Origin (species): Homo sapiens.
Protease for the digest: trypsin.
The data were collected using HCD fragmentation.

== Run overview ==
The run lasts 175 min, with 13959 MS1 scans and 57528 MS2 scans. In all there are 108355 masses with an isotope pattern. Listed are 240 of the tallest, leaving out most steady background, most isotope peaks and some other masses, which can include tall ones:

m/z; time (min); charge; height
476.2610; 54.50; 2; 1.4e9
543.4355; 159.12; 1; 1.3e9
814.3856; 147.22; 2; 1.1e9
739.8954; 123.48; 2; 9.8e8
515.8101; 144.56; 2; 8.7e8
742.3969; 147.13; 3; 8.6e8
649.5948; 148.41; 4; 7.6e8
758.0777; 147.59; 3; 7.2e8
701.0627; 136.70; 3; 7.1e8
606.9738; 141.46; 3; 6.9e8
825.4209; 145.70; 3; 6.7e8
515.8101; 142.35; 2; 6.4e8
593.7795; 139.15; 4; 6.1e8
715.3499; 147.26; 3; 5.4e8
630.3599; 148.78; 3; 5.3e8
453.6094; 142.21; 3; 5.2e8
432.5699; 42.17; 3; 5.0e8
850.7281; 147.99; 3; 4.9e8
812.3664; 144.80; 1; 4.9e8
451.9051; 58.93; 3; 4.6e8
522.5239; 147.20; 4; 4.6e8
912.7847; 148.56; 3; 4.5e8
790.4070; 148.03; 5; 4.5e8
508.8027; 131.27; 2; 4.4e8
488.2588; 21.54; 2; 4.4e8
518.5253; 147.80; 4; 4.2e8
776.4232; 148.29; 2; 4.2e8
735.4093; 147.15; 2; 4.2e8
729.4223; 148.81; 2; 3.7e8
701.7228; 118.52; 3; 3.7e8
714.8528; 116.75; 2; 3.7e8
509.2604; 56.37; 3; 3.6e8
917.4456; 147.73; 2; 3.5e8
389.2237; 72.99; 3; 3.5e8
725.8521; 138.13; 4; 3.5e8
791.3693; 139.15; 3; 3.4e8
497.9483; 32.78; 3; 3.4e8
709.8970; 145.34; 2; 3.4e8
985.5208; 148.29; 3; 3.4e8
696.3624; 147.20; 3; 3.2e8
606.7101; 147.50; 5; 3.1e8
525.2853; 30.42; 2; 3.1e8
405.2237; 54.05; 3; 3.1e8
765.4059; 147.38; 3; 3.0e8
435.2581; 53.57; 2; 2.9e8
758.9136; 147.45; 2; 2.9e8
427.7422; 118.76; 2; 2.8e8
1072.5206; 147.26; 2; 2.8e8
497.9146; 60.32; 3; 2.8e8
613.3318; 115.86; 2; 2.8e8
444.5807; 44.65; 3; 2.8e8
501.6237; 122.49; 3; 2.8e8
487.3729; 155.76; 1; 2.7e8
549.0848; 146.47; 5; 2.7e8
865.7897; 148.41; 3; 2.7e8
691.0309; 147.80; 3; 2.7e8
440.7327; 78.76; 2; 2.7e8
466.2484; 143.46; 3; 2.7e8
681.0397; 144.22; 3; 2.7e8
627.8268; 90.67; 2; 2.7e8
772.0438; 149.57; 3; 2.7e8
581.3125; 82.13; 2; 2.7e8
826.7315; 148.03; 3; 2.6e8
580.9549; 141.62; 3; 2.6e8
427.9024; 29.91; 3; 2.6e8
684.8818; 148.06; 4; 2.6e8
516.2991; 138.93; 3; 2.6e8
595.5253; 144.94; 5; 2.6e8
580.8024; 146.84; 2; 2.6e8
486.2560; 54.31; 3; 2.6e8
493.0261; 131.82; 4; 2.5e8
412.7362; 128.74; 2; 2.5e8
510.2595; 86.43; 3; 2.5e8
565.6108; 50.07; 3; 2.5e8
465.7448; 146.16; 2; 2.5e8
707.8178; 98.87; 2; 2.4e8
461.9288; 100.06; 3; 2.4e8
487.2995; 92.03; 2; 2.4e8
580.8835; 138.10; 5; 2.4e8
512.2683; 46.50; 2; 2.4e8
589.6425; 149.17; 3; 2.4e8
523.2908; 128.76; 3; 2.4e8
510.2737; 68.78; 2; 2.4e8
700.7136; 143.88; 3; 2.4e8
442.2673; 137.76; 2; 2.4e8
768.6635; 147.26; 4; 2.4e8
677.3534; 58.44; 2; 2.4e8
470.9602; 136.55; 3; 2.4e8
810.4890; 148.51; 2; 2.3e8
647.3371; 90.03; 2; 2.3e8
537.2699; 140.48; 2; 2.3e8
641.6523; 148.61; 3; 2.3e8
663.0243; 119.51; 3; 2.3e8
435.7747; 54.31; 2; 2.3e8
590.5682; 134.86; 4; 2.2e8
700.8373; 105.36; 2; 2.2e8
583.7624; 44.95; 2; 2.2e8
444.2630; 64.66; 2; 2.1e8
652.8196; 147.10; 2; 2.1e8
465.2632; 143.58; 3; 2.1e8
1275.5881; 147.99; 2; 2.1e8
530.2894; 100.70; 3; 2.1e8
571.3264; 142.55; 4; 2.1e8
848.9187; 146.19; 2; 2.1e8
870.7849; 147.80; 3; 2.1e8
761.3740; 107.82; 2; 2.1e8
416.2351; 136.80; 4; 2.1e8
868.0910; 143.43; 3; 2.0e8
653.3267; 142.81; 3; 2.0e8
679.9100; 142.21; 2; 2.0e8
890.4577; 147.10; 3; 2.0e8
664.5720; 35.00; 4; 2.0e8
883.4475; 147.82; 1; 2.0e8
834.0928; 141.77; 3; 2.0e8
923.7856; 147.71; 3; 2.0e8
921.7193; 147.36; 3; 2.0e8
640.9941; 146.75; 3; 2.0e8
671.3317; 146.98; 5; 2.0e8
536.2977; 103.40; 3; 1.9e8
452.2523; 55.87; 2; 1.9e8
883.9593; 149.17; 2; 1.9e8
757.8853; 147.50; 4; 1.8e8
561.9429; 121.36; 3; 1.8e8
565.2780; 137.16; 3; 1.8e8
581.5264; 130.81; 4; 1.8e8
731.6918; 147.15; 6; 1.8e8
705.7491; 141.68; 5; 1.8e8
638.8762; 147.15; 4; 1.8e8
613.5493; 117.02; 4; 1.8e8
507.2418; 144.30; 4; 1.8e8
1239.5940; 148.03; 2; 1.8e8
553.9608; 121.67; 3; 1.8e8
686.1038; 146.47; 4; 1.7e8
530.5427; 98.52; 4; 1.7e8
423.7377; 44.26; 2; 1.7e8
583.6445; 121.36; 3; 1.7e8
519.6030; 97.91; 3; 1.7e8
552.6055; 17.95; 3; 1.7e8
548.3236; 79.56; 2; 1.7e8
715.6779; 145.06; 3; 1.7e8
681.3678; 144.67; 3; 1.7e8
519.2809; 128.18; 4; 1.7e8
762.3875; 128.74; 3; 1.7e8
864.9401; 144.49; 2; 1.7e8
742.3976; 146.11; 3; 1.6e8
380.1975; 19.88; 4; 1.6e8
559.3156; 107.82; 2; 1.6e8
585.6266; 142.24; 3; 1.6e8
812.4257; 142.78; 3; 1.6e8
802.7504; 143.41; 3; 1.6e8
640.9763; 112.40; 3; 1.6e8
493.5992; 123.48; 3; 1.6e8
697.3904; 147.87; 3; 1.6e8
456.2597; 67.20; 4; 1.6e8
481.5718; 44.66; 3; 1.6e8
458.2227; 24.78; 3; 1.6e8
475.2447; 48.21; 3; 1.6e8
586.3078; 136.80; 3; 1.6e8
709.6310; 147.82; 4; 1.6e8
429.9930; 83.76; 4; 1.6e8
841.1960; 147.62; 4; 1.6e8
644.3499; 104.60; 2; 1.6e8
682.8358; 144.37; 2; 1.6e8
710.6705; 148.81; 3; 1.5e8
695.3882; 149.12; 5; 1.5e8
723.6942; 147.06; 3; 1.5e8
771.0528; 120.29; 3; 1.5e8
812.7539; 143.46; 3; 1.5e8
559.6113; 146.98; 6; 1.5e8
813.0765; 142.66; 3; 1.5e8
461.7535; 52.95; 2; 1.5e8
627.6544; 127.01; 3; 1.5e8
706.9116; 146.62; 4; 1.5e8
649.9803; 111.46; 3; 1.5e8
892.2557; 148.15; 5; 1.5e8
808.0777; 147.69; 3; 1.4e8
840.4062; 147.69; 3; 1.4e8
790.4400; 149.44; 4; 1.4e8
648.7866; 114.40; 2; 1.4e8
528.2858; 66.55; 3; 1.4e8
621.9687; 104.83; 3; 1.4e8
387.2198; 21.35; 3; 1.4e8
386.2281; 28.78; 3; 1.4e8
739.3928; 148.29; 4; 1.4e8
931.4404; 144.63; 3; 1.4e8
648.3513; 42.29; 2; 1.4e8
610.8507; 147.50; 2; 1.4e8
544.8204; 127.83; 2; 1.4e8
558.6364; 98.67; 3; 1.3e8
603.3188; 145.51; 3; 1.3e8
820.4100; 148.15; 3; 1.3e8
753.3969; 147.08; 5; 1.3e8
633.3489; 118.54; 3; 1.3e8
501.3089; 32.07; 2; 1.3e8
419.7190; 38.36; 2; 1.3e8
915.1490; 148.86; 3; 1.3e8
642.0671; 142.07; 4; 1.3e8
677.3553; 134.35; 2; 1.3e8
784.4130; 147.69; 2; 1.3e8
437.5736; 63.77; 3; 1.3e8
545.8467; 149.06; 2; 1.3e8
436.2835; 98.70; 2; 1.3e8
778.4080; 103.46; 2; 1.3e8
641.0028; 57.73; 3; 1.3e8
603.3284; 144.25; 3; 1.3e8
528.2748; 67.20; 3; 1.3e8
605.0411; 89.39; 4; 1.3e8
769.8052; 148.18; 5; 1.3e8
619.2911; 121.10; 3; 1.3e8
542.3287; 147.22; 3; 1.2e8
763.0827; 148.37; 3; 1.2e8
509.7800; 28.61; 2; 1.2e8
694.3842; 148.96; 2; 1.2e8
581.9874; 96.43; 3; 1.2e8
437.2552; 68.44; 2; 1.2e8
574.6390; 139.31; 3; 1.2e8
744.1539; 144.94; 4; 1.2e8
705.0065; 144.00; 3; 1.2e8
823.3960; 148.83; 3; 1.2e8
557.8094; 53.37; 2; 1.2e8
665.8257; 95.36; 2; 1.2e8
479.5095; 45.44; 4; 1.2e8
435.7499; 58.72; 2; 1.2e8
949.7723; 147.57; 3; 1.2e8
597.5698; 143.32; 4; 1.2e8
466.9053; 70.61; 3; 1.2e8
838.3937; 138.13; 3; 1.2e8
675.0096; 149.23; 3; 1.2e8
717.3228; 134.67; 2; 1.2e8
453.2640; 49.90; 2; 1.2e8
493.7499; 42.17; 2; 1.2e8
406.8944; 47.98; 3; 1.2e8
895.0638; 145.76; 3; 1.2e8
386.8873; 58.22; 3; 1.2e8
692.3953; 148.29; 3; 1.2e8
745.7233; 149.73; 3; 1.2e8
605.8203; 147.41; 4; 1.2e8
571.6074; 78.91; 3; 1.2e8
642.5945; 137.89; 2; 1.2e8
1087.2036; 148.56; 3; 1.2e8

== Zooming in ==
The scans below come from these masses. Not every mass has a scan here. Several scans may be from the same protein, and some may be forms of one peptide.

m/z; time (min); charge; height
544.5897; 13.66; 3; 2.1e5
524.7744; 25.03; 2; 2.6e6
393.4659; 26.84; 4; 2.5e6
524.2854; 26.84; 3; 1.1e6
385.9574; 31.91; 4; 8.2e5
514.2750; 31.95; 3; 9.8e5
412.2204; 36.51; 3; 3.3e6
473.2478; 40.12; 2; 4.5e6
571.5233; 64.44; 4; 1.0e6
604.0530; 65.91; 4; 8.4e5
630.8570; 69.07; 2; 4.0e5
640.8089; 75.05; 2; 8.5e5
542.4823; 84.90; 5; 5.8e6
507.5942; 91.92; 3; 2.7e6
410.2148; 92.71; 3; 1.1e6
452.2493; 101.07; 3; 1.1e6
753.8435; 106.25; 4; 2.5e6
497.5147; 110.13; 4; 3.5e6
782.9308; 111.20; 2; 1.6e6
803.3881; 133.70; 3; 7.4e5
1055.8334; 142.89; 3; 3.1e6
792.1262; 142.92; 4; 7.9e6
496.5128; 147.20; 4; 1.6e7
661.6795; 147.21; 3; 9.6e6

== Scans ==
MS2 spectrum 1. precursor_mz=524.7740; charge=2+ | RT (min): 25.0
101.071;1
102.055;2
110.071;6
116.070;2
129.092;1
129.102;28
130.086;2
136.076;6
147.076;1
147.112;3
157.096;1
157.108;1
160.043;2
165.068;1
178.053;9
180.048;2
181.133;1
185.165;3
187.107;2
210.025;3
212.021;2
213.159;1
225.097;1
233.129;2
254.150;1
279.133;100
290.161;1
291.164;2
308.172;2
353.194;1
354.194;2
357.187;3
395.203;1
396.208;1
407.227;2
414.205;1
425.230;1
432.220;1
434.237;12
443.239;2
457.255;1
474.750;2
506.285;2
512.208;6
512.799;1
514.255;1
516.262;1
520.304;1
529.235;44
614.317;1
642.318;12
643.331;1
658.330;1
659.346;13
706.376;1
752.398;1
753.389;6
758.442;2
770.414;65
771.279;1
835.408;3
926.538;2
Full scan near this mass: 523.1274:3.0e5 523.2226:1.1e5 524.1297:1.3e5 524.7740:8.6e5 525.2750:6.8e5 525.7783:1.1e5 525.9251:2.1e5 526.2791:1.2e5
Identified fragments: 279.133 (y(2)), 407.227 (y(3)), 357.187 (b(3)), 414.205 (b(4)), 529.235 (b(5)), 642.318 (b(6)), 770.414 (b(7)), 434.237 (b(8)^2), 512.208 (b(5)-NH3), 752.398 (b(7)-H2O), 753.389 (b(7)-NH3), 425.230 (b(8)-H2O^2), 516.262 (precursor-NH3^2), 102.055 (immonium E), 136.076 (immonium Y)
Assignment: RAEGDIKPY
P(correct): 99%
Alternative assignments: none
From: Alpha-tubulin N-acetyltransferase 1 (ATAT1, Q5SQI0)

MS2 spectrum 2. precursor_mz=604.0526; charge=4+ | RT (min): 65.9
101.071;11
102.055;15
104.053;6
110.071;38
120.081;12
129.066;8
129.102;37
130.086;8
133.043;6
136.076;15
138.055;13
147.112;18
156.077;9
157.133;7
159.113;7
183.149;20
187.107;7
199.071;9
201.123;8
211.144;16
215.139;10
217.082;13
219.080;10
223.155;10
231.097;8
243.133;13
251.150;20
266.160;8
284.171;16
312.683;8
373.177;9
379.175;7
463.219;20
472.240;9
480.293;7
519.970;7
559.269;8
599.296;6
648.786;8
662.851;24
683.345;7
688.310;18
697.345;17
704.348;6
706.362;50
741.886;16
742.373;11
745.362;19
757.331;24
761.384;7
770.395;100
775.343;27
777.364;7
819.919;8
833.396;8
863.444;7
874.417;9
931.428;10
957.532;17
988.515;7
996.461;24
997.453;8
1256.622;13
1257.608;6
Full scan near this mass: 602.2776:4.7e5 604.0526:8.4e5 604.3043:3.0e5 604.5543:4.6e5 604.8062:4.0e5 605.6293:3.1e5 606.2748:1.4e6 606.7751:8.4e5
Identified fragments: 147.112 (y(1)), 284.171 (y(2)), 480.293 (y(4)), 662.851 (y(11)^2), 706.362 (y(12)^2), 741.886 (y(13)^2), 770.395 (y(14)^2), 819.919 (y(15)^2), 863.444 (y(16)^2), 373.177 (b(3)), 472.240 (b(4)), 559.269 (b(5)), 688.310 (b(6)), 775.343 (b(7)), 874.417 (b(8)), 931.428 (b(9)), 129.102 (y(1)-H2O), 130.086 (y(1)-NH3), 266.160 (y(2)-H2O), 761.384 (y(14)-H2O^2), 757.331 (b(7)-H2O), 379.175 (b(7)-H2O^2), 129.066 (int(GA)), 159.113 (int(VS-CO)), 187.107 (int(VS)), 199.071 (int(SE-H2O)), 217.082 (int(SE)), 101.071 (immonium Q), 102.055 (immonium E), 110.071 (immonium H), 120.081 (immonium F), 133.043 (immonium C(cam))
Assignment: KEDVSESVGASGQRPVFC(+57.02)PVHK
P(correct): 99%
Alternative assignments: none
From: E3 ubiquitin-protein ligase TRIM33 (TRIM33, Q9UPN9)

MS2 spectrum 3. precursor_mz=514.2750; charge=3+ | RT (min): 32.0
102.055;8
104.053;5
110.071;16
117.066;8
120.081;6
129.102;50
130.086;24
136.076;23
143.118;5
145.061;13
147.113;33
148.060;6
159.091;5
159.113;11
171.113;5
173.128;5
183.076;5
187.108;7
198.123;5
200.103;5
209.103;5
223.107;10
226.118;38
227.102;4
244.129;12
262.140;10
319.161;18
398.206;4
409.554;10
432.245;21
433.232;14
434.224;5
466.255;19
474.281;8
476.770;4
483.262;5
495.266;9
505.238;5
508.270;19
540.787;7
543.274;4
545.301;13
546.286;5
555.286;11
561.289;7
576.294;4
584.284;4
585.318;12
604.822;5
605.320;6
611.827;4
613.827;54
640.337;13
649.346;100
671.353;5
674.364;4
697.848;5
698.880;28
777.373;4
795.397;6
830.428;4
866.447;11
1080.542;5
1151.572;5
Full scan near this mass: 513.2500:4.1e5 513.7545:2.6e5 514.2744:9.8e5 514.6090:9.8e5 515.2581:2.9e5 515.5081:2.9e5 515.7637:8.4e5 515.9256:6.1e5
Identified fragments: 147.113 (y(1)), 262.140 (y(2)), 319.161 (y(3)), 432.245 (y(4)), 561.289 (y(5)), 545.301 (y(10)^2), 613.827 (y(11)^2), 649.346 (y(12)^2), 433.232 (y(12)^3), 698.880 (y(13)^2), 466.255 (y(13)^3), 495.266 (y(14)^3), 145.061 (b(2)), 244.129 (b(3)), 434.224 (b(9)^2), 555.286 (b(11)^2), 611.827 (b(12)^2), 640.337 (b(13)^2), 697.848 (b(14)^2), 129.102 (y(1)-H2O), 130.086 (y(1)-NH3), 543.274 (y(5)-H2O), 604.822 (y(11)-H2O^2), 226.118 (b(3)-H2O), 546.286 (b(11)-H2O^2), 117.066 (a(2)), 508.270 (precursor-H2O^3), 143.118 (int(VA-CO)), 159.113 (int(SV-CO)), 171.113 (int(VA)), 187.108 (int(SV)), 209.103 (int(AH)), 102.055 (immonium E), 110.071 (immonium H), 605.320 (y(11)-H2O^2 M+1)
Assignment: GSVAHRTGTLELGDK
P(correct): 99%
Alternative assignments: none
From: Glutamate receptor-interacting protein 1 (GRIP1, Q9Y3R0)

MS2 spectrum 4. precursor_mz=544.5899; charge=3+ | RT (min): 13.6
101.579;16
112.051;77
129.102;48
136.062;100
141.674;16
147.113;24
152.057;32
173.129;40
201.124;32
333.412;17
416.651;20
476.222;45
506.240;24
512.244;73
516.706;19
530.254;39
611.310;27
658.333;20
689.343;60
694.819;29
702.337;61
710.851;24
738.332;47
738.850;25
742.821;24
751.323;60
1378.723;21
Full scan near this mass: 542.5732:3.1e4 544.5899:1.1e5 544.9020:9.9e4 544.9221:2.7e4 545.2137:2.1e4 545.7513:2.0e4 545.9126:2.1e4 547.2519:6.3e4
Identified fragments: nothing assigned
Assignment: no peptide assigned

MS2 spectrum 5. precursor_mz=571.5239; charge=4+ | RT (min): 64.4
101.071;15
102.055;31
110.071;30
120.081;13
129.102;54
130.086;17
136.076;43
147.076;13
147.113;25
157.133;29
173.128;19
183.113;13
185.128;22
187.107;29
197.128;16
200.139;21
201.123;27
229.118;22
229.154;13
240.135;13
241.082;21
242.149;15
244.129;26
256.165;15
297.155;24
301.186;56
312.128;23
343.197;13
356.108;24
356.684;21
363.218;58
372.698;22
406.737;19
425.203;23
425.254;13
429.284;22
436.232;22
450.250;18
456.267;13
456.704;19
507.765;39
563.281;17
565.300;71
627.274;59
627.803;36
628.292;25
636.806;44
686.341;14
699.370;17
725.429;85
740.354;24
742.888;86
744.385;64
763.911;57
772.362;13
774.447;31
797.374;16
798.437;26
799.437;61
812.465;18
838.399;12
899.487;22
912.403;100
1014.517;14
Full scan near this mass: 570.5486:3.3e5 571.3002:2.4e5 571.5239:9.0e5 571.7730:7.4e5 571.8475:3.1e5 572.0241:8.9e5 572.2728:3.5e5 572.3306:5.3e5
Identified fragments: 147.113 (y(1)), 301.186 (y(3)), 429.284 (y(4)), 725.429 (y(7)), 363.218 (y(7)^2), 812.465 (y(8)), 406.737 (y(8)^2), 899.487 (y(9)), 450.250 (y(9)^2), 1014.517 (y(10)), 507.765 (y(10)^2), 636.806 (y(12)^2), 686.341 (y(13)^2), 772.362 (y(15)^2), 312.128 (b(3)), 627.274 (b(6)), 740.354 (b(7)), 797.374 (b(8)), 912.403 (b(9)), 456.704 (b(9)^2), 129.102 (y(1)-H2O), 130.086 (y(1)-NH3), 187.107 (y(2)-NH3), 563.281 (y(11)-H2O^2), 627.803 (y(12)-H2O^2), 628.292 (y(12)-NH3^2), 147.076 (a(2)), 173.128 (int(LS-CO)), 183.113 (int(LS-H2O)), 201.123 (int(LS)), 229.118 (int(DL)), 297.155 (int(PAQ)), 101.071 (immonium Q), 102.055 (immonium E), 110.071 (immonium H)
Assignment: SSHLSDLGDVEEDSSPAQKPGK
P(correct): 99%
Alternative assignments: none
From: Glutamate receptor-interacting protein 1 (GRIP1, Q9Y3R0)

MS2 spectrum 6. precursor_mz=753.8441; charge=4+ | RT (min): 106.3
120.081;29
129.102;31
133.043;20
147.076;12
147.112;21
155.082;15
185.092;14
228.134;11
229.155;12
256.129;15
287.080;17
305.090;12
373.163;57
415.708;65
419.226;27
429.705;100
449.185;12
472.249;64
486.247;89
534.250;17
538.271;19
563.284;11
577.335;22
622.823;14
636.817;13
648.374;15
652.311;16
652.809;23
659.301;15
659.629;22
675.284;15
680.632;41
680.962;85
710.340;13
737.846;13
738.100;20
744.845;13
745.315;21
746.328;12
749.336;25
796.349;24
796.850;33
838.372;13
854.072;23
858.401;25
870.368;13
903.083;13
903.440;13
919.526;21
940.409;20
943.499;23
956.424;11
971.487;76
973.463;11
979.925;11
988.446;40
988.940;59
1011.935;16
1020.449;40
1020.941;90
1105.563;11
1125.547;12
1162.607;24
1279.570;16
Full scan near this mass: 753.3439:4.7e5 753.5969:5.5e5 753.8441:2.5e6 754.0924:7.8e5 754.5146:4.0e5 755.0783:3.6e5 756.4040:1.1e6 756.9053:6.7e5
Identified fragments: 147.112 (y(1)), 305.090 (b(3)), 745.315 (b(6)), 373.163 (b(6)^2), 858.401 (b(7)), 429.705 (b(7)^2), 971.487 (b(8)), 486.247 (b(8)^2), 563.284 (b(10)^2), 636.817 (b(11)^2), 129.102 (y(1)-H2O), 796.349 (y(15)-H2O^2), 287.080 (b(3)-H2O), 749.336 (precursor-H2O^4), 120.081 (immonium F), 133.043 (immonium C(cam)), 796.850 (y(15)-H2O^2 M+1)
Assignment: GSC(+57.02)FHRIIPGFMC(+57.02)QGGDFTRPNGTGDK
P(correct): 90%
Alternative assignments: none
From: Peptidyl-prolyl cis-trans isomerase A-like 4C (PPIAL4C, A0A0B4J2A2) (or a close relative)

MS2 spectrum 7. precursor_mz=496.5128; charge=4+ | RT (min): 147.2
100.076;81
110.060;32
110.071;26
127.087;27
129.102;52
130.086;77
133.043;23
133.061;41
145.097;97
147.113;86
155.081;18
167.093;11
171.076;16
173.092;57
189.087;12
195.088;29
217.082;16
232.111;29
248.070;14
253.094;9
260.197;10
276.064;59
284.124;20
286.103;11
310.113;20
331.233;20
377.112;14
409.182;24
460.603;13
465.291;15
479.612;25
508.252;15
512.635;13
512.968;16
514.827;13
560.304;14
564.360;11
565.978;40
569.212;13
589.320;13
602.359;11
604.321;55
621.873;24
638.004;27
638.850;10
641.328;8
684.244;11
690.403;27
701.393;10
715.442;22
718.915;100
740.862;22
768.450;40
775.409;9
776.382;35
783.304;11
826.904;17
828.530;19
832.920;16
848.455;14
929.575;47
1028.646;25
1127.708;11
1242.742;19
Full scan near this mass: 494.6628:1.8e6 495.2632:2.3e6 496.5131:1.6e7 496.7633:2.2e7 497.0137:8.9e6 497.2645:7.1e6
Identified fragments: 147.113 (y(1)), 260.197 (y(2)), 331.233 (y(3)), 602.359 (y(5)), 715.442 (y(6)), 828.530 (y(7)), 929.575 (y(8)), 465.291 (y(8)^2), 1028.646 (y(9)), 514.827 (y(9)^2), 1127.708 (y(10)), 564.360 (y(10)^2), 1242.742 (y(11)), 621.873 (y(11)^2), 690.403 (y(12)^2), 460.603 (y(12)^3), 718.915 (y(13)^2), 479.612 (y(13)^3), 768.450 (y(14)^2), 512.635 (y(14)^3), 848.455 (y(15)^2), 565.978 (y(15)^3), 604.321 (y(16)^3), 638.004 (y(17)^3), 173.092 (b(2)), 826.904 (b(15)^2), 129.102 (y(1)-H2O), 130.086 (y(1)-NH3), 155.081 (b(2)-H2O), 145.097 (a(2)), 167.093 (int(GH-CO)), 189.087 (int(TD-CO)), 195.088 (int(GH)), 217.082 (int(TD)), 248.070 (int(DC(+57.02)-CO)), 253.094 (int(HD)), 276.064 (int(DC(+57.02))), 310.113 (int(GHD)), 377.112 (int(TDC(+57.02))), 409.182 (int(VGHD)), 110.071 (immonium H), 133.043 (immonium C(cam)), 512.968 (y(14)^3 M+1)
Assignment: ATDC(+57.02)VGHDVVTLLRDAIK
P(correct): 99%
Alternative assignments: none
From: Hexokinase-1 (HK1, P19367)

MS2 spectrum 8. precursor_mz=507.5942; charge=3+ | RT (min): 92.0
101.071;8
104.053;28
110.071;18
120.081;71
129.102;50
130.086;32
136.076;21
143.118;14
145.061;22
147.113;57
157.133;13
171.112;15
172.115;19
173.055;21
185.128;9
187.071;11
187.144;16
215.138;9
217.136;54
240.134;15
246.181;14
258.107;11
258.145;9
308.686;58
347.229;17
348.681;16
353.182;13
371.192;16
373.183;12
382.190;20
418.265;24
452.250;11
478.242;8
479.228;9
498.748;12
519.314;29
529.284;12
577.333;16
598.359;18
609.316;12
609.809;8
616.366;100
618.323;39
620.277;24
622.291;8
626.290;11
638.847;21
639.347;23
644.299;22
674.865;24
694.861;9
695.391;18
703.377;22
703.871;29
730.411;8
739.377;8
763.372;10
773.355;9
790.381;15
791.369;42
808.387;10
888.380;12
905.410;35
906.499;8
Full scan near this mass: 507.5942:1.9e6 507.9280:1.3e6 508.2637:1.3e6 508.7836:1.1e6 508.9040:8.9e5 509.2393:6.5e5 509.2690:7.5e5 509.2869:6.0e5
Identified fragments: 147.113 (y(1)), 246.181 (y(2)), 347.229 (y(3)), 418.265 (y(4)), 519.314 (y(5)), 616.366 (y(6)), 308.686 (y(6)^2), 730.411 (y(7)), 618.323 (y(11)^2), 674.865 (y(12)^2), 703.377 (y(13)^2), 173.055 (b(2)), 644.299 (b(6)), 791.369 (b(7)), 905.410 (b(8)), 129.102 (y(1)-H2O), 130.086 (y(1)-NH3), 598.359 (y(6)-H2O), 609.316 (y(11)-H2O^2), 609.809 (y(11)-NH3^2), 694.861 (y(13)-NH3^2), 626.290 (b(6)-H2O), 773.355 (b(7)-H2O), 888.380 (b(8)-NH3), 145.061 (a(2)), 258.145 (a(3)), 763.372 (a(7)), 143.118 (int(GL-CO)), 171.112 (int(GL)), 371.192 (int(PTAT)), 120.081 (immonium F)
Assignment: N(+0.98)GLSRDFNPTATVK
P(correct): 98%
Alternative assignments: none
From: Hexokinase-1 (HK1, P19367)

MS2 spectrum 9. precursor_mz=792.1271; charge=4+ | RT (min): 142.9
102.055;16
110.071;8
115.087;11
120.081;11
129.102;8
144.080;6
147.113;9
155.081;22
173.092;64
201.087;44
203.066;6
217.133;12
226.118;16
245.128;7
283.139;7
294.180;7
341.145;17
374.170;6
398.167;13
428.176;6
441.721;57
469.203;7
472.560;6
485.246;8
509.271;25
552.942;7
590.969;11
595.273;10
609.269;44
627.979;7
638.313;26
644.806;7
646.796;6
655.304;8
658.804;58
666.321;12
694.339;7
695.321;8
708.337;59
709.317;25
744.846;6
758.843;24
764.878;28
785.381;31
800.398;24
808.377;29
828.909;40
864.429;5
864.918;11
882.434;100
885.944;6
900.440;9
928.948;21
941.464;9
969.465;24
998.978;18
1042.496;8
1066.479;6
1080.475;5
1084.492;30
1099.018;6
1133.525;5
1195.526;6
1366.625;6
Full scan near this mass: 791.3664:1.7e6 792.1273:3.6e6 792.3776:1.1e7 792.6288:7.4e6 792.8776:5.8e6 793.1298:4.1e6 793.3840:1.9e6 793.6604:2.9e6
Identified fragments: 147.113 (y(1)), 294.180 (y(2)), 509.271 (y(5)), 638.313 (y(6)), 785.381 (y(7)), 882.434 (y(8)), 441.721 (y(8)^2), 969.465 (y(9)), 1084.492 (y(10)), 655.304 (y(12)^2), 1366.625 (y(13)), 201.087 (b(2)), 758.843 (b(13)^2), 808.377 (b(14)^2), 864.918 (b(15)^2), 900.440 (b(16)^2), 928.948 (b(17)^2), 1099.018 (b(20)^2), 129.102 (y(1)-H2O), 864.429 (y(8)-H2O), 1066.479 (y(10)-H2O), 1195.526 (y(11)-NH3), 646.796 (y(12)-NH3^2), 1133.525 (b(21)-H2O^2), 173.092 (a(2)), 155.081 (int(GP)), 203.066 (int(DS)), 217.133 (int(PF-CO)), 226.118 (int(PQ)), 245.128 (int(PF)), 283.139 (int(GPQ)), 341.145 (int(PQD)), 374.170 (int(PFE)), 398.167 (int(GPQD)), 428.176 (int(PQDS)), 102.055 (immonium E), 110.071 (immonium H), 120.081 (immonium F)
Assignment: AEPDESNARYFHVVIAGPQDSPFEGGTFK
P(correct): 99%
Alternative assignments: none
From: Ubiquitin-conjugating enzyme E2 N (UBE2N, P61088)

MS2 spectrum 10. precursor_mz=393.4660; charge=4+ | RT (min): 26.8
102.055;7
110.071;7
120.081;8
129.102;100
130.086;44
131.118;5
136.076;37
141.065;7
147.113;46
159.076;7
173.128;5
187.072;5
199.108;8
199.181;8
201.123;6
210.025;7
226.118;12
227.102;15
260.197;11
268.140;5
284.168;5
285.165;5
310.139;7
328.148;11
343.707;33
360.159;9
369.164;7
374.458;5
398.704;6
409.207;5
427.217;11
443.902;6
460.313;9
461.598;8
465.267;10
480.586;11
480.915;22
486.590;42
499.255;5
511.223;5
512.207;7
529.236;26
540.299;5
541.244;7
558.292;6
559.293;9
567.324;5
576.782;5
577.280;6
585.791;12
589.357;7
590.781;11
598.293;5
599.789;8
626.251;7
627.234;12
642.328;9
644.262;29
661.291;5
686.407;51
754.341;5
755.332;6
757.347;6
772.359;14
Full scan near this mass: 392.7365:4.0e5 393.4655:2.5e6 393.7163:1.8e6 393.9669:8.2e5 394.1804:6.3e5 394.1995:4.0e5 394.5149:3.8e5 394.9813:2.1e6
Identified fragments: 147.113 (y(1)), 260.197 (y(2)), 460.313 (y(4)), 589.357 (y(5)), 686.407 (y(6)), 343.707 (y(6)^2), 465.267 (y(8)^2), 443.902 (y(11)^3), 486.590 (y(12)^3), 757.347 (b(6)), 129.102 (y(1)-H2O), 130.086 (y(1)-NH3), 310.139 (int(PET-H2O)), 328.148 (int(PET)), 427.217 (int(PETV)), 529.236 (int(QRED)), 540.299 (int(PETVI)), 102.055 (immonium E)
Assignment: IQREDDKPETVIK
P(correct): 99%
Alternative assignments: none
From: GTP:AMP phosphotransferase AK3, mitochondrial (AK3, Q9UIJ7)

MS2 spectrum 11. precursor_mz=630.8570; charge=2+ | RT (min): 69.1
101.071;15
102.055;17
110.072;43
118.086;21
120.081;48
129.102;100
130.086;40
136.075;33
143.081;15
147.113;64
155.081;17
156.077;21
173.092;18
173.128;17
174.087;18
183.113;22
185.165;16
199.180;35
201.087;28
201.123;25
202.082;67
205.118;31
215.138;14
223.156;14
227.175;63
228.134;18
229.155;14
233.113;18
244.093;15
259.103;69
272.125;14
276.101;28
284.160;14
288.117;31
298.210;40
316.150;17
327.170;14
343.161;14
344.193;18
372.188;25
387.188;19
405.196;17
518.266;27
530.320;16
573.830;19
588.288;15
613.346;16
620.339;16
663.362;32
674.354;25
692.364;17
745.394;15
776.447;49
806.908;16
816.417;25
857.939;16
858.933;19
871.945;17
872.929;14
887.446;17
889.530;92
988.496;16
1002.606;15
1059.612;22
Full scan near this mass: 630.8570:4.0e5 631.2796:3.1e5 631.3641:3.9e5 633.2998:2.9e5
Identified fragments: 147.113 (y(1)), 663.362 (y(5)), 776.447 (y(6)), 889.530 (y(7)), 1002.606 (y(8)), 530.320 (y(9)^2), 573.830 (y(10)^2), 202.082 (b(2)), 259.103 (b(3)), 372.188 (b(4)), 129.102 (y(1)-H2O), 130.086 (y(1)-NH3), 174.087 (a(2)), 344.193 (a(4))
Assignment: NSGIIILRSC(+57.02)K
P(correct): 99%
Alternative assignments: none
From: Copine-2 (CPNE2, Q96FN4)

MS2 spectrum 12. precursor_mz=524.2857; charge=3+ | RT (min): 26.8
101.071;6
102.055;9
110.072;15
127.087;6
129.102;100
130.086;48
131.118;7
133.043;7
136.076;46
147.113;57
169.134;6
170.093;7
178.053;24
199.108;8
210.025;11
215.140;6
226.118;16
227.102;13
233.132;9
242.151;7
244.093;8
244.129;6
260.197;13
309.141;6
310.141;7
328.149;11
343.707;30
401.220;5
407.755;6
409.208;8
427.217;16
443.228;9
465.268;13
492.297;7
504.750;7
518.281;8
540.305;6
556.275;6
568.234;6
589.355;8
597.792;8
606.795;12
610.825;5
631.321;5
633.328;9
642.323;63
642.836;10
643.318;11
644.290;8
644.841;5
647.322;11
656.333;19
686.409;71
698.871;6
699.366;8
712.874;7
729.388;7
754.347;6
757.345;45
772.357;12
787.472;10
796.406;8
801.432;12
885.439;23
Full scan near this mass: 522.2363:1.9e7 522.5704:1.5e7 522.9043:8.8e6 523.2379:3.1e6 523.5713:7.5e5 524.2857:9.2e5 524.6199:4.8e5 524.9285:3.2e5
The same neutral mass as scan 10, in a different charge state and at about the same time. The peaks in common include that scan's b(6), y(1), y(2), y(5), y(6), y(6)^2 and y(8)^2.
Identified fragments: 147.113 (y(1)), 260.197 (y(2)), 589.355 (y(5)), 686.409 (y(6)), 343.707 (y(6)^2), 407.755 (y(7)^2), 465.268 (y(8)^2), 729.388 (y(12)^2), 242.151 (b(2)), 642.323 (b(5)), 757.345 (b(6)), 885.439 (b(7)), 443.228 (b(7)^2), 556.275 (b(9)^2), 606.795 (b(10)^2), 656.333 (b(11)^2), 712.874 (b(12)^2), 129.102 (y(1)-H2O), 130.086 (y(1)-NH3), 597.792 (b(10)-H2O^2), 647.322 (b(11)-H2O^2), 518.281 (precursor-H2O^3), 199.108 (int(PE-CO)), 227.102 (int(PE)), 244.129 (int(DK)), 310.141 (int(PET-H2O)), 328.149 (int(PET)), 427.217 (int(PETV)), 540.305 (int(PETVI)), 101.071 (immonium Q), 102.055 (immonium E)
Assignment: IQREDDKPETVIK
P(correct): 99%
Alternative assignments: none
From: GTP:AMP phosphotransferase AK3, mitochondrial (AK3, Q9UIJ7)

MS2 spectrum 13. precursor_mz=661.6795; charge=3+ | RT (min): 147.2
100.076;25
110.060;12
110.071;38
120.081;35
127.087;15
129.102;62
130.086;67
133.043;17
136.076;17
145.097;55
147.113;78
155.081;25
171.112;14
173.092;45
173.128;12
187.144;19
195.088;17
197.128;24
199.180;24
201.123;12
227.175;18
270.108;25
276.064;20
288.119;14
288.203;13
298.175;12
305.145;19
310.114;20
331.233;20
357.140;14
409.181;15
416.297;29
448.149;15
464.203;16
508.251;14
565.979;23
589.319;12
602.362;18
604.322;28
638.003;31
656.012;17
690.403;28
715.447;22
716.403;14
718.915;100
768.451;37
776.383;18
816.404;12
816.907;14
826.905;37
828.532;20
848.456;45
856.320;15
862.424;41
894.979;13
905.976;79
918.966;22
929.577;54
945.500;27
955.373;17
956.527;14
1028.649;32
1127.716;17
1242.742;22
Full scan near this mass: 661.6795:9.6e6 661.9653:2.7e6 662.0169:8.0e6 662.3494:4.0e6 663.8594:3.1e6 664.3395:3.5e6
Same neutral mass as scan 7, in a different charge state and at about the same time. Recurring here: that scan's y(11), y(12)^2, y(13)^2, y(14)^2, y(15)^2, y(15)^3, y(16)^3 and y(17)^3.
Identified fragments: 147.113 (y(1)), 331.233 (y(3)), 602.362 (y(5)), 715.447 (y(6)), 828.532 (y(7)), 929.577 (y(8)), 1028.649 (y(9)), 1127.716 (y(10)), 1242.742 (y(11)), 690.403 (y(12)^2), 718.915 (y(13)^2), 768.451 (y(14)^2), 848.456 (y(15)^2), 565.979 (y(15)^3), 905.976 (y(16)^2), 604.322 (y(16)^3), 638.003 (y(17)^3), 173.092 (b(2)), 288.119 (b(3)), 448.149 (b(4)), 856.320 (b(8)), 826.905 (b(15)^2), 862.424 (b(16)^2), 918.966 (b(17)^2), 129.102 (y(1)-H2O), 130.086 (y(1)-NH3), 155.081 (b(2)-H2O), 270.108 (b(3)-H2O), 145.097 (a(2)), 656.012 (precursor-NH3^3), 173.128 (int(VT-CO)), 195.088 (int(GH)), 199.180 (int(LL-CO)), 201.123 (int(VT)), 227.175 (int(LL)), 276.064 (int(DC(+57.02))), 310.114 (int(GHD)), 409.181 (int(VGHD)), 110.071 (immonium H), 133.043 (immonium C(cam))
Assignment: ATDC(+57.02)VGHDVVTLLRDAIK
P(correct): 99%
Alternative assignments: none
From: Hexokinase-1 (HK1, P19367)

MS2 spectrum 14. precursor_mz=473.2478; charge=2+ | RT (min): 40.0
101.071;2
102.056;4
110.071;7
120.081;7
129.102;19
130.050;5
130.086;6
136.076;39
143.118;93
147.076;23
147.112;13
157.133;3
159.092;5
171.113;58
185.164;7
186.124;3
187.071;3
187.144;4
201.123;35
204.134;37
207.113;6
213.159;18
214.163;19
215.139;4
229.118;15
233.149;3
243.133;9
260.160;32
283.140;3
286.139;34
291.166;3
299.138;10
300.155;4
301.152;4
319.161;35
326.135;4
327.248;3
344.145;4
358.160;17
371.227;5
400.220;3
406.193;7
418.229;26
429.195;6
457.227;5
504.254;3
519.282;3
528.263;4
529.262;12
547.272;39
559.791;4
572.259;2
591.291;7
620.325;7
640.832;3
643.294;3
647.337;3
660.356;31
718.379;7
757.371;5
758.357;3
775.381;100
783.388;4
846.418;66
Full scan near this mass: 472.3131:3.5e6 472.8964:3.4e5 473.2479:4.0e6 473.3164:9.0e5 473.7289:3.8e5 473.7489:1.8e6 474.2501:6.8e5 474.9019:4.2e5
Identified fragments: 147.112 (y(1)), 418.229 (y(4)), 660.356 (y(6)), 775.381 (y(7)), 171.113 (b(2)), 286.139 (b(3)), 528.263 (b(5)), 643.294 (b(6)), 129.102 (y(1)-H2O), 130.086 (y(1)-NH3), 400.220 (y(4)-H2O), 757.371 (y(7)-H2O), 758.357 (y(7)-NH3), 143.118 (a(2)), 358.160 (int(LDE)), 102.056 (immonium E)
Assignment: GLDELDGVK
P(correct): 75%
Alternative assignments: GLDLEDGVK (20%)
Two adjacent residues could be the other way round.
From: Protein PRR14L (PRR14L, Q5THK1), if the peptide is right

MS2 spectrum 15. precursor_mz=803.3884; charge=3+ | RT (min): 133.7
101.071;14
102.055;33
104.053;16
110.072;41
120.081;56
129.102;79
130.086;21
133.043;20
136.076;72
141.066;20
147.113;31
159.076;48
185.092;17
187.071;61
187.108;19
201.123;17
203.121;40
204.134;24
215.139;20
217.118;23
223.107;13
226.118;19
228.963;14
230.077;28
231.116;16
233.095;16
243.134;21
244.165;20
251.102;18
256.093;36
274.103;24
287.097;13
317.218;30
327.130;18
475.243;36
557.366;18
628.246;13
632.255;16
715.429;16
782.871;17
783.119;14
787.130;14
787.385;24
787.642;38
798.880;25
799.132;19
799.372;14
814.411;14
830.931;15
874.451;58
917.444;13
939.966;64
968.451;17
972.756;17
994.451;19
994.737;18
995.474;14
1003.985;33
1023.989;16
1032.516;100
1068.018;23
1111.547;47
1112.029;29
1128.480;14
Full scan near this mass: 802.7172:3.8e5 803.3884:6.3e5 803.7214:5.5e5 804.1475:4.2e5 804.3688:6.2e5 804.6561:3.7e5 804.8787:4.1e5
Identified fragments: 147.113 (y(1)), 204.134 (y(2)), 317.218 (y(3)), 715.429 (y(7)), 830.931 (y(15)^2), 874.451 (y(16)^2), 939.966 (y(17)^2), 1032.516 (y(19)^2), 1068.018 (y(20)^2), 1111.547 (y(21)^2), 187.071 (b(2)), 274.103 (b(3)), 129.102 (y(1)-H2O), 130.086 (y(1)-NH3), 187.108 (y(2)-NH3), 995.474 (y(18)-NH3^2), 1023.989 (y(19)-NH3^2), 256.093 (b(3)-H2O), 327.130 (b(4)-H2O), 159.076 (a(2)), 215.139 (int(EL-CO)), 243.134 (int(EL)), 101.071 (immonium Q), 102.055 (immonium E), 104.053 (immonium M), 120.081 (immonium F)
Assignment: GESAGQMSNERGFENVELGVIGK
P(correct): 99%
Alternative assignments: none
From: Protein FAM177A1 (FAM177A1, Q8N128)

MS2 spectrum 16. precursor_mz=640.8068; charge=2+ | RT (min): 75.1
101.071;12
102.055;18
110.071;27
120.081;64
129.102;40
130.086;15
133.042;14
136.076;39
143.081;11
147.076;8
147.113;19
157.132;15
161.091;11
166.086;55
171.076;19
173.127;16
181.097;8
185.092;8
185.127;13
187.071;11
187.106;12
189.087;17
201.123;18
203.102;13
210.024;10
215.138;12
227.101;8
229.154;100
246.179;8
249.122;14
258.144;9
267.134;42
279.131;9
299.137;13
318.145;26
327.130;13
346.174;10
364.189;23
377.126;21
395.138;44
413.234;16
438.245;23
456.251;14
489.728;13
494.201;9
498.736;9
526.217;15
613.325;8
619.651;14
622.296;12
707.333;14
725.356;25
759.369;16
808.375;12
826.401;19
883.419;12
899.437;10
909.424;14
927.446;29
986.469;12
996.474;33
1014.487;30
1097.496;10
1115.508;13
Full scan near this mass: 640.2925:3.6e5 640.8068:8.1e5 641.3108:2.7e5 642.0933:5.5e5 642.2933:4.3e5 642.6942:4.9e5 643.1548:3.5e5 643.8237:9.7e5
Identified fragments: 166.086 (y(1)), 267.134 (y(2)), 187.071 (b(2)), 456.251 (b(4)), 725.356 (b(7)), 826.401 (b(8)), 927.446 (b(9)), 1014.487 (b(10)), 249.122 (y(2)-H2O), 438.245 (b(4)-H2O), 996.474 (b(10)-H2O), 498.736 (b(10)-H2O^2), 102.055 (a(1)), 120.081 (immonium F)
Assignment: EGLRPGDTTSTF
P(correct): 99%
Alternative assignments: none
From: Protein kinase C iota type (PRKCI, P41743)

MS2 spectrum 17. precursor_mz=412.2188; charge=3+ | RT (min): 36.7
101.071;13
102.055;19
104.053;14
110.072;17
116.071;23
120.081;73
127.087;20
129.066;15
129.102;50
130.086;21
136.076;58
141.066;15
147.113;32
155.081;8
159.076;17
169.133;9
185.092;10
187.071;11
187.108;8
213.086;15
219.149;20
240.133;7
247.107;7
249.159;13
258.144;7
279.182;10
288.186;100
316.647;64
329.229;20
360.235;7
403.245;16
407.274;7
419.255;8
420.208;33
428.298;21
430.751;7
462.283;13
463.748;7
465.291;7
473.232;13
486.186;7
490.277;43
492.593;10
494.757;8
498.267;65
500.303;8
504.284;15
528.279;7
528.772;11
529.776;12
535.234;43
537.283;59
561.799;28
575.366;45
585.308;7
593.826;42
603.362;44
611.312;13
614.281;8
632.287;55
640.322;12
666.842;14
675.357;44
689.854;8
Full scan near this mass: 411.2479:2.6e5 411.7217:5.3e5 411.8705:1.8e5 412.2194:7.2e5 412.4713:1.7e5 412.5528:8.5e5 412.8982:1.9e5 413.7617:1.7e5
Identified fragments: 147.113 (y(1)), 420.208 (y(4)), 535.234 (y(5)), 632.287 (y(6)), 316.647 (y(6)^2), 494.757 (y(9)^2), 403.245 (b(3)), 490.277 (b(4)), 603.362 (b(5)), 129.102 (y(1)-H2O), 130.086 (y(1)-NH3), 258.144 (y(2)-H2O), 614.281 (y(6)-H2O), 219.149 (a(2)), 462.283 (a(4)), 575.366 (a(5)), 486.186 (int(PDGSE)), 102.055 (immonium E), 120.081 (immonium F)
Assignment: FVRSIPDGSEK
P(correct): 99%
Alternative assignments: none
From: Hexokinase-1 (HK1, P19367)

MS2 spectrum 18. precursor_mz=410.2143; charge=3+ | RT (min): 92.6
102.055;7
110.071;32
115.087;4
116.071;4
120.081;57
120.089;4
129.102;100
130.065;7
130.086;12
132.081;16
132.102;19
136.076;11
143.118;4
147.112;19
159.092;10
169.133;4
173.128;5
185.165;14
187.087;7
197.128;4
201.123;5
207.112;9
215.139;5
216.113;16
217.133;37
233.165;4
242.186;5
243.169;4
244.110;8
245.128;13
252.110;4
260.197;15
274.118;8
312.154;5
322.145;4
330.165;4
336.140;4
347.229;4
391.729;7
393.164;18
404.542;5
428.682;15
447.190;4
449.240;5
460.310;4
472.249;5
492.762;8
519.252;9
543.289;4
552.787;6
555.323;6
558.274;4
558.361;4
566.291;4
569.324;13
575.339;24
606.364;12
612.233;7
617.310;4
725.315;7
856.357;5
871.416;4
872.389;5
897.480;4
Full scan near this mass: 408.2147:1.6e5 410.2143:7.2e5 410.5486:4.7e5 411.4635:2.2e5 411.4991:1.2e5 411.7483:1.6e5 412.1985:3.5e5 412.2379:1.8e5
Identified fragments: 147.112 (y(1)), 260.197 (y(2)), 897.480 (y(7)), 449.240 (y(7)^2), 558.274 (y(9)^2), 245.128 (b(2)), 725.315 (b(6)), 856.357 (b(7)), 129.102 (y(1)-H2O), 130.086 (y(1)-NH3), 242.186 (y(2)-H2O), 243.169 (y(2)-NH3), 217.133 (a(2)), 404.542 (precursor-NH3^3), 102.055 (immonium E), 136.076 (immonium Y)
Assignment: IMSETYMLIK
P(correct): 99%
Alternative assignments: none
From: Calcineurin-binding protein cabin-1 (CABIN1, Q9Y6J0)

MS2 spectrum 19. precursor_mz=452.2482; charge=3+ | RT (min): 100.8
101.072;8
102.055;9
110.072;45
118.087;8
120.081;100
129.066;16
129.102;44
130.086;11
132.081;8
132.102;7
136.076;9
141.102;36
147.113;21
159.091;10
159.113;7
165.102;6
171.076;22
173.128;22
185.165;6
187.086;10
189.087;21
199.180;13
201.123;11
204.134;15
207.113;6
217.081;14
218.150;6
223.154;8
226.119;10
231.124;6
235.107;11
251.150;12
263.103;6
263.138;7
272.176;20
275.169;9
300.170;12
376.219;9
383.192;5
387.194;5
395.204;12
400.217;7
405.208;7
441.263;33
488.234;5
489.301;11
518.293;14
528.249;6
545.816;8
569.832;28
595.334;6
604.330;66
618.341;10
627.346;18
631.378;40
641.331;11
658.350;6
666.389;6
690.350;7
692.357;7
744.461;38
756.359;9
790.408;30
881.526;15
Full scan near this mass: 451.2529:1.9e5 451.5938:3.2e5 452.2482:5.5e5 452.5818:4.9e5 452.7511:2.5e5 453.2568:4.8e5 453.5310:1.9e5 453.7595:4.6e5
Identified fragments: 405.208 (y(3)), 518.293 (y(4)), 631.378 (y(5)), 744.461 (y(6)), 881.526 (y(7)), 441.263 (y(7)^2), 569.832 (y(10)^2), 627.346 (y(11)^2), 217.081 (b(2)), 387.194 (y(3)-H2O), 618.341 (y(11)-H2O^2), 595.334 (b(11)-H2O^2), 189.087 (a(2)), 395.204 (int(SGIH)), 102.055 (immonium E), 110.072 (immonium H)
Assignment: TDSGIHIILRTE
P(correct): 99%
Alternative assignments: none
From: Peptidyl-prolyl cis-trans isomerase NIMA-interacting 1 (PIN1, Q13526)

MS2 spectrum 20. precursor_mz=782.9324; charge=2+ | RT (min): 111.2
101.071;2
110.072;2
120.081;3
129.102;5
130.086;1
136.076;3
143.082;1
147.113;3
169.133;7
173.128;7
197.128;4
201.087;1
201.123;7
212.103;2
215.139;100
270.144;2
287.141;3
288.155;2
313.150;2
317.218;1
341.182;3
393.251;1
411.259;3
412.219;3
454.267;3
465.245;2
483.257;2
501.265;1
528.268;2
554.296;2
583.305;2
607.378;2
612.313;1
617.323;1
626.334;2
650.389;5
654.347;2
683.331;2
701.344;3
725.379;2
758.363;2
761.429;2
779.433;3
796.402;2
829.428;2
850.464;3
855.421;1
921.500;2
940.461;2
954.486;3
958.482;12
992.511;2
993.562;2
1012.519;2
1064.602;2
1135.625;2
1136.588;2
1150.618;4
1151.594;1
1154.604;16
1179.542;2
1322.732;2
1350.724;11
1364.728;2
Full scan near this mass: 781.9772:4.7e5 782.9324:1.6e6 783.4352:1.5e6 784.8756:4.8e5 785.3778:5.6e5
Identified fragments: 215.139 (y(2)), 411.259 (y(4)), 607.378 (y(6)), 993.562 (y(9)), 1064.602 (y(10)), 1135.625 (y(11)), 1364.728 (y(14)), 201.123 (b(2)), 288.155 (b(3)), 501.265 (b(6)), 701.344 (b(8)), 958.482 (b(10)), 528.268 (b(11)^2), 1154.604 (b(12)), 626.334 (b(13)^2), 1350.724 (b(14)), 197.128 (y(2)-H2O), 393.251 (y(4)-H2O), 270.144 (b(3)-H2O), 341.182 (b(4)-H2O), 412.219 (b(5)-H2O), 483.257 (b(6)-H2O), 554.296 (b(7)-H2O), 683.331 (b(8)-H2O), 940.461 (b(10)-H2O), 1136.588 (b(12)-H2O), 617.323 (b(13)-H2O^2), 173.128 (a(2)), 1322.732 (a(14)), 143.082 (int(AA)), 201.087 (int(AE)), 454.267 (int(KEPV))
Assignment: TVSAAAAEKEPVPVPV
P(correct): 99%
Alternative assignments: none
From: NudC domain-containing protein 3 (NUDCD3, Q8IVD9)

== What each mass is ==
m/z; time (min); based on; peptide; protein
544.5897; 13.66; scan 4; no label; -
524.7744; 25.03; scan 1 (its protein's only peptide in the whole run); RAEGDIKPY; ATAT1 (rests on one peptide)
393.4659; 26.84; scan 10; IQREDDKPETVIK; AK3
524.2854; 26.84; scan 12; IQREDDKPETVIK; AK3
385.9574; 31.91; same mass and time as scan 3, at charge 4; GSVAHRTGTLELGDK; GRIP1
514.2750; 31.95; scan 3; GSVAHRTGTLELGDK; GRIP1
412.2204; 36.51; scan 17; FVRSIPDGSEK; HK1
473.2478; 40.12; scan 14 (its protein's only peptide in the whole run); GLDELDGVK (uncertain); PRR14L, if the peptide is right (rests on one peptide)
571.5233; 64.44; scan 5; SSHLSDLGDVEEDSSPAQKPGK; GRIP1
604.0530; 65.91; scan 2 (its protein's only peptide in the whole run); KEDVSESVGASGQRPVFC(+57.02)PVHK; TRIM33 (rests on one peptide)
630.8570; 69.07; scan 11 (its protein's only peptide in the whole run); NSGIIILRSC(+57.02)K; CPNE2 (rests on one peptide)
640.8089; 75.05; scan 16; EGLRPGDTTSTF; PRKCI
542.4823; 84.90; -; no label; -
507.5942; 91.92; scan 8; N(+0.98)GLSRDFNPTATVK; HK1
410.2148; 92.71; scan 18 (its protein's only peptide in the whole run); IMSETYMLIK; CABIN1 (rests on one peptide)
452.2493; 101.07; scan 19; TDSGIHIILRTE; PIN1
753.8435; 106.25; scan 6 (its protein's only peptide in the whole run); GSC(+57.02)FHRIIPGFMC(+57.02)QGGDFTRPNGTGDK; PPIAL4C (or a close relative) (rests on one peptide)
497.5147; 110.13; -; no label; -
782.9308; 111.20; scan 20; TVSAAAAEKEPVPVPV; NUDCD3
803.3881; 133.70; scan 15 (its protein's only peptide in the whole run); GESAGQMSNERGFENVELGVIGK; FAM177A1 (rests on one peptide)
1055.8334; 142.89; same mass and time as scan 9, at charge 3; AEPDESNARYFHVVIAGPQDSPFEGGTFK; UBE2N
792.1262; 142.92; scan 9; AEPDESNARYFHVVIAGPQDSPFEGGTFK; UBE2N
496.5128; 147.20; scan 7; ATDC(+57.02)VGHDVVTLLRDAIK; HK1
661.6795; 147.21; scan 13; ATDC(+57.02)VGHDVVTLLRDAIK; HK1

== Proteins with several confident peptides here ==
- Scans 3 and 5: 2 peptides of Glutamate receptor-interacting protein 1 (GRIP1, Q9Y3R0). These scans cover residues 608-622 and 769-790 of its 1128 residues.
- Scans 7, 8, 13 and 17: 3 peptides of Hexokinase-1 (HK1, P19367). These scans cover residues 49-62, 67-77 and 625-642 of its 917 residues.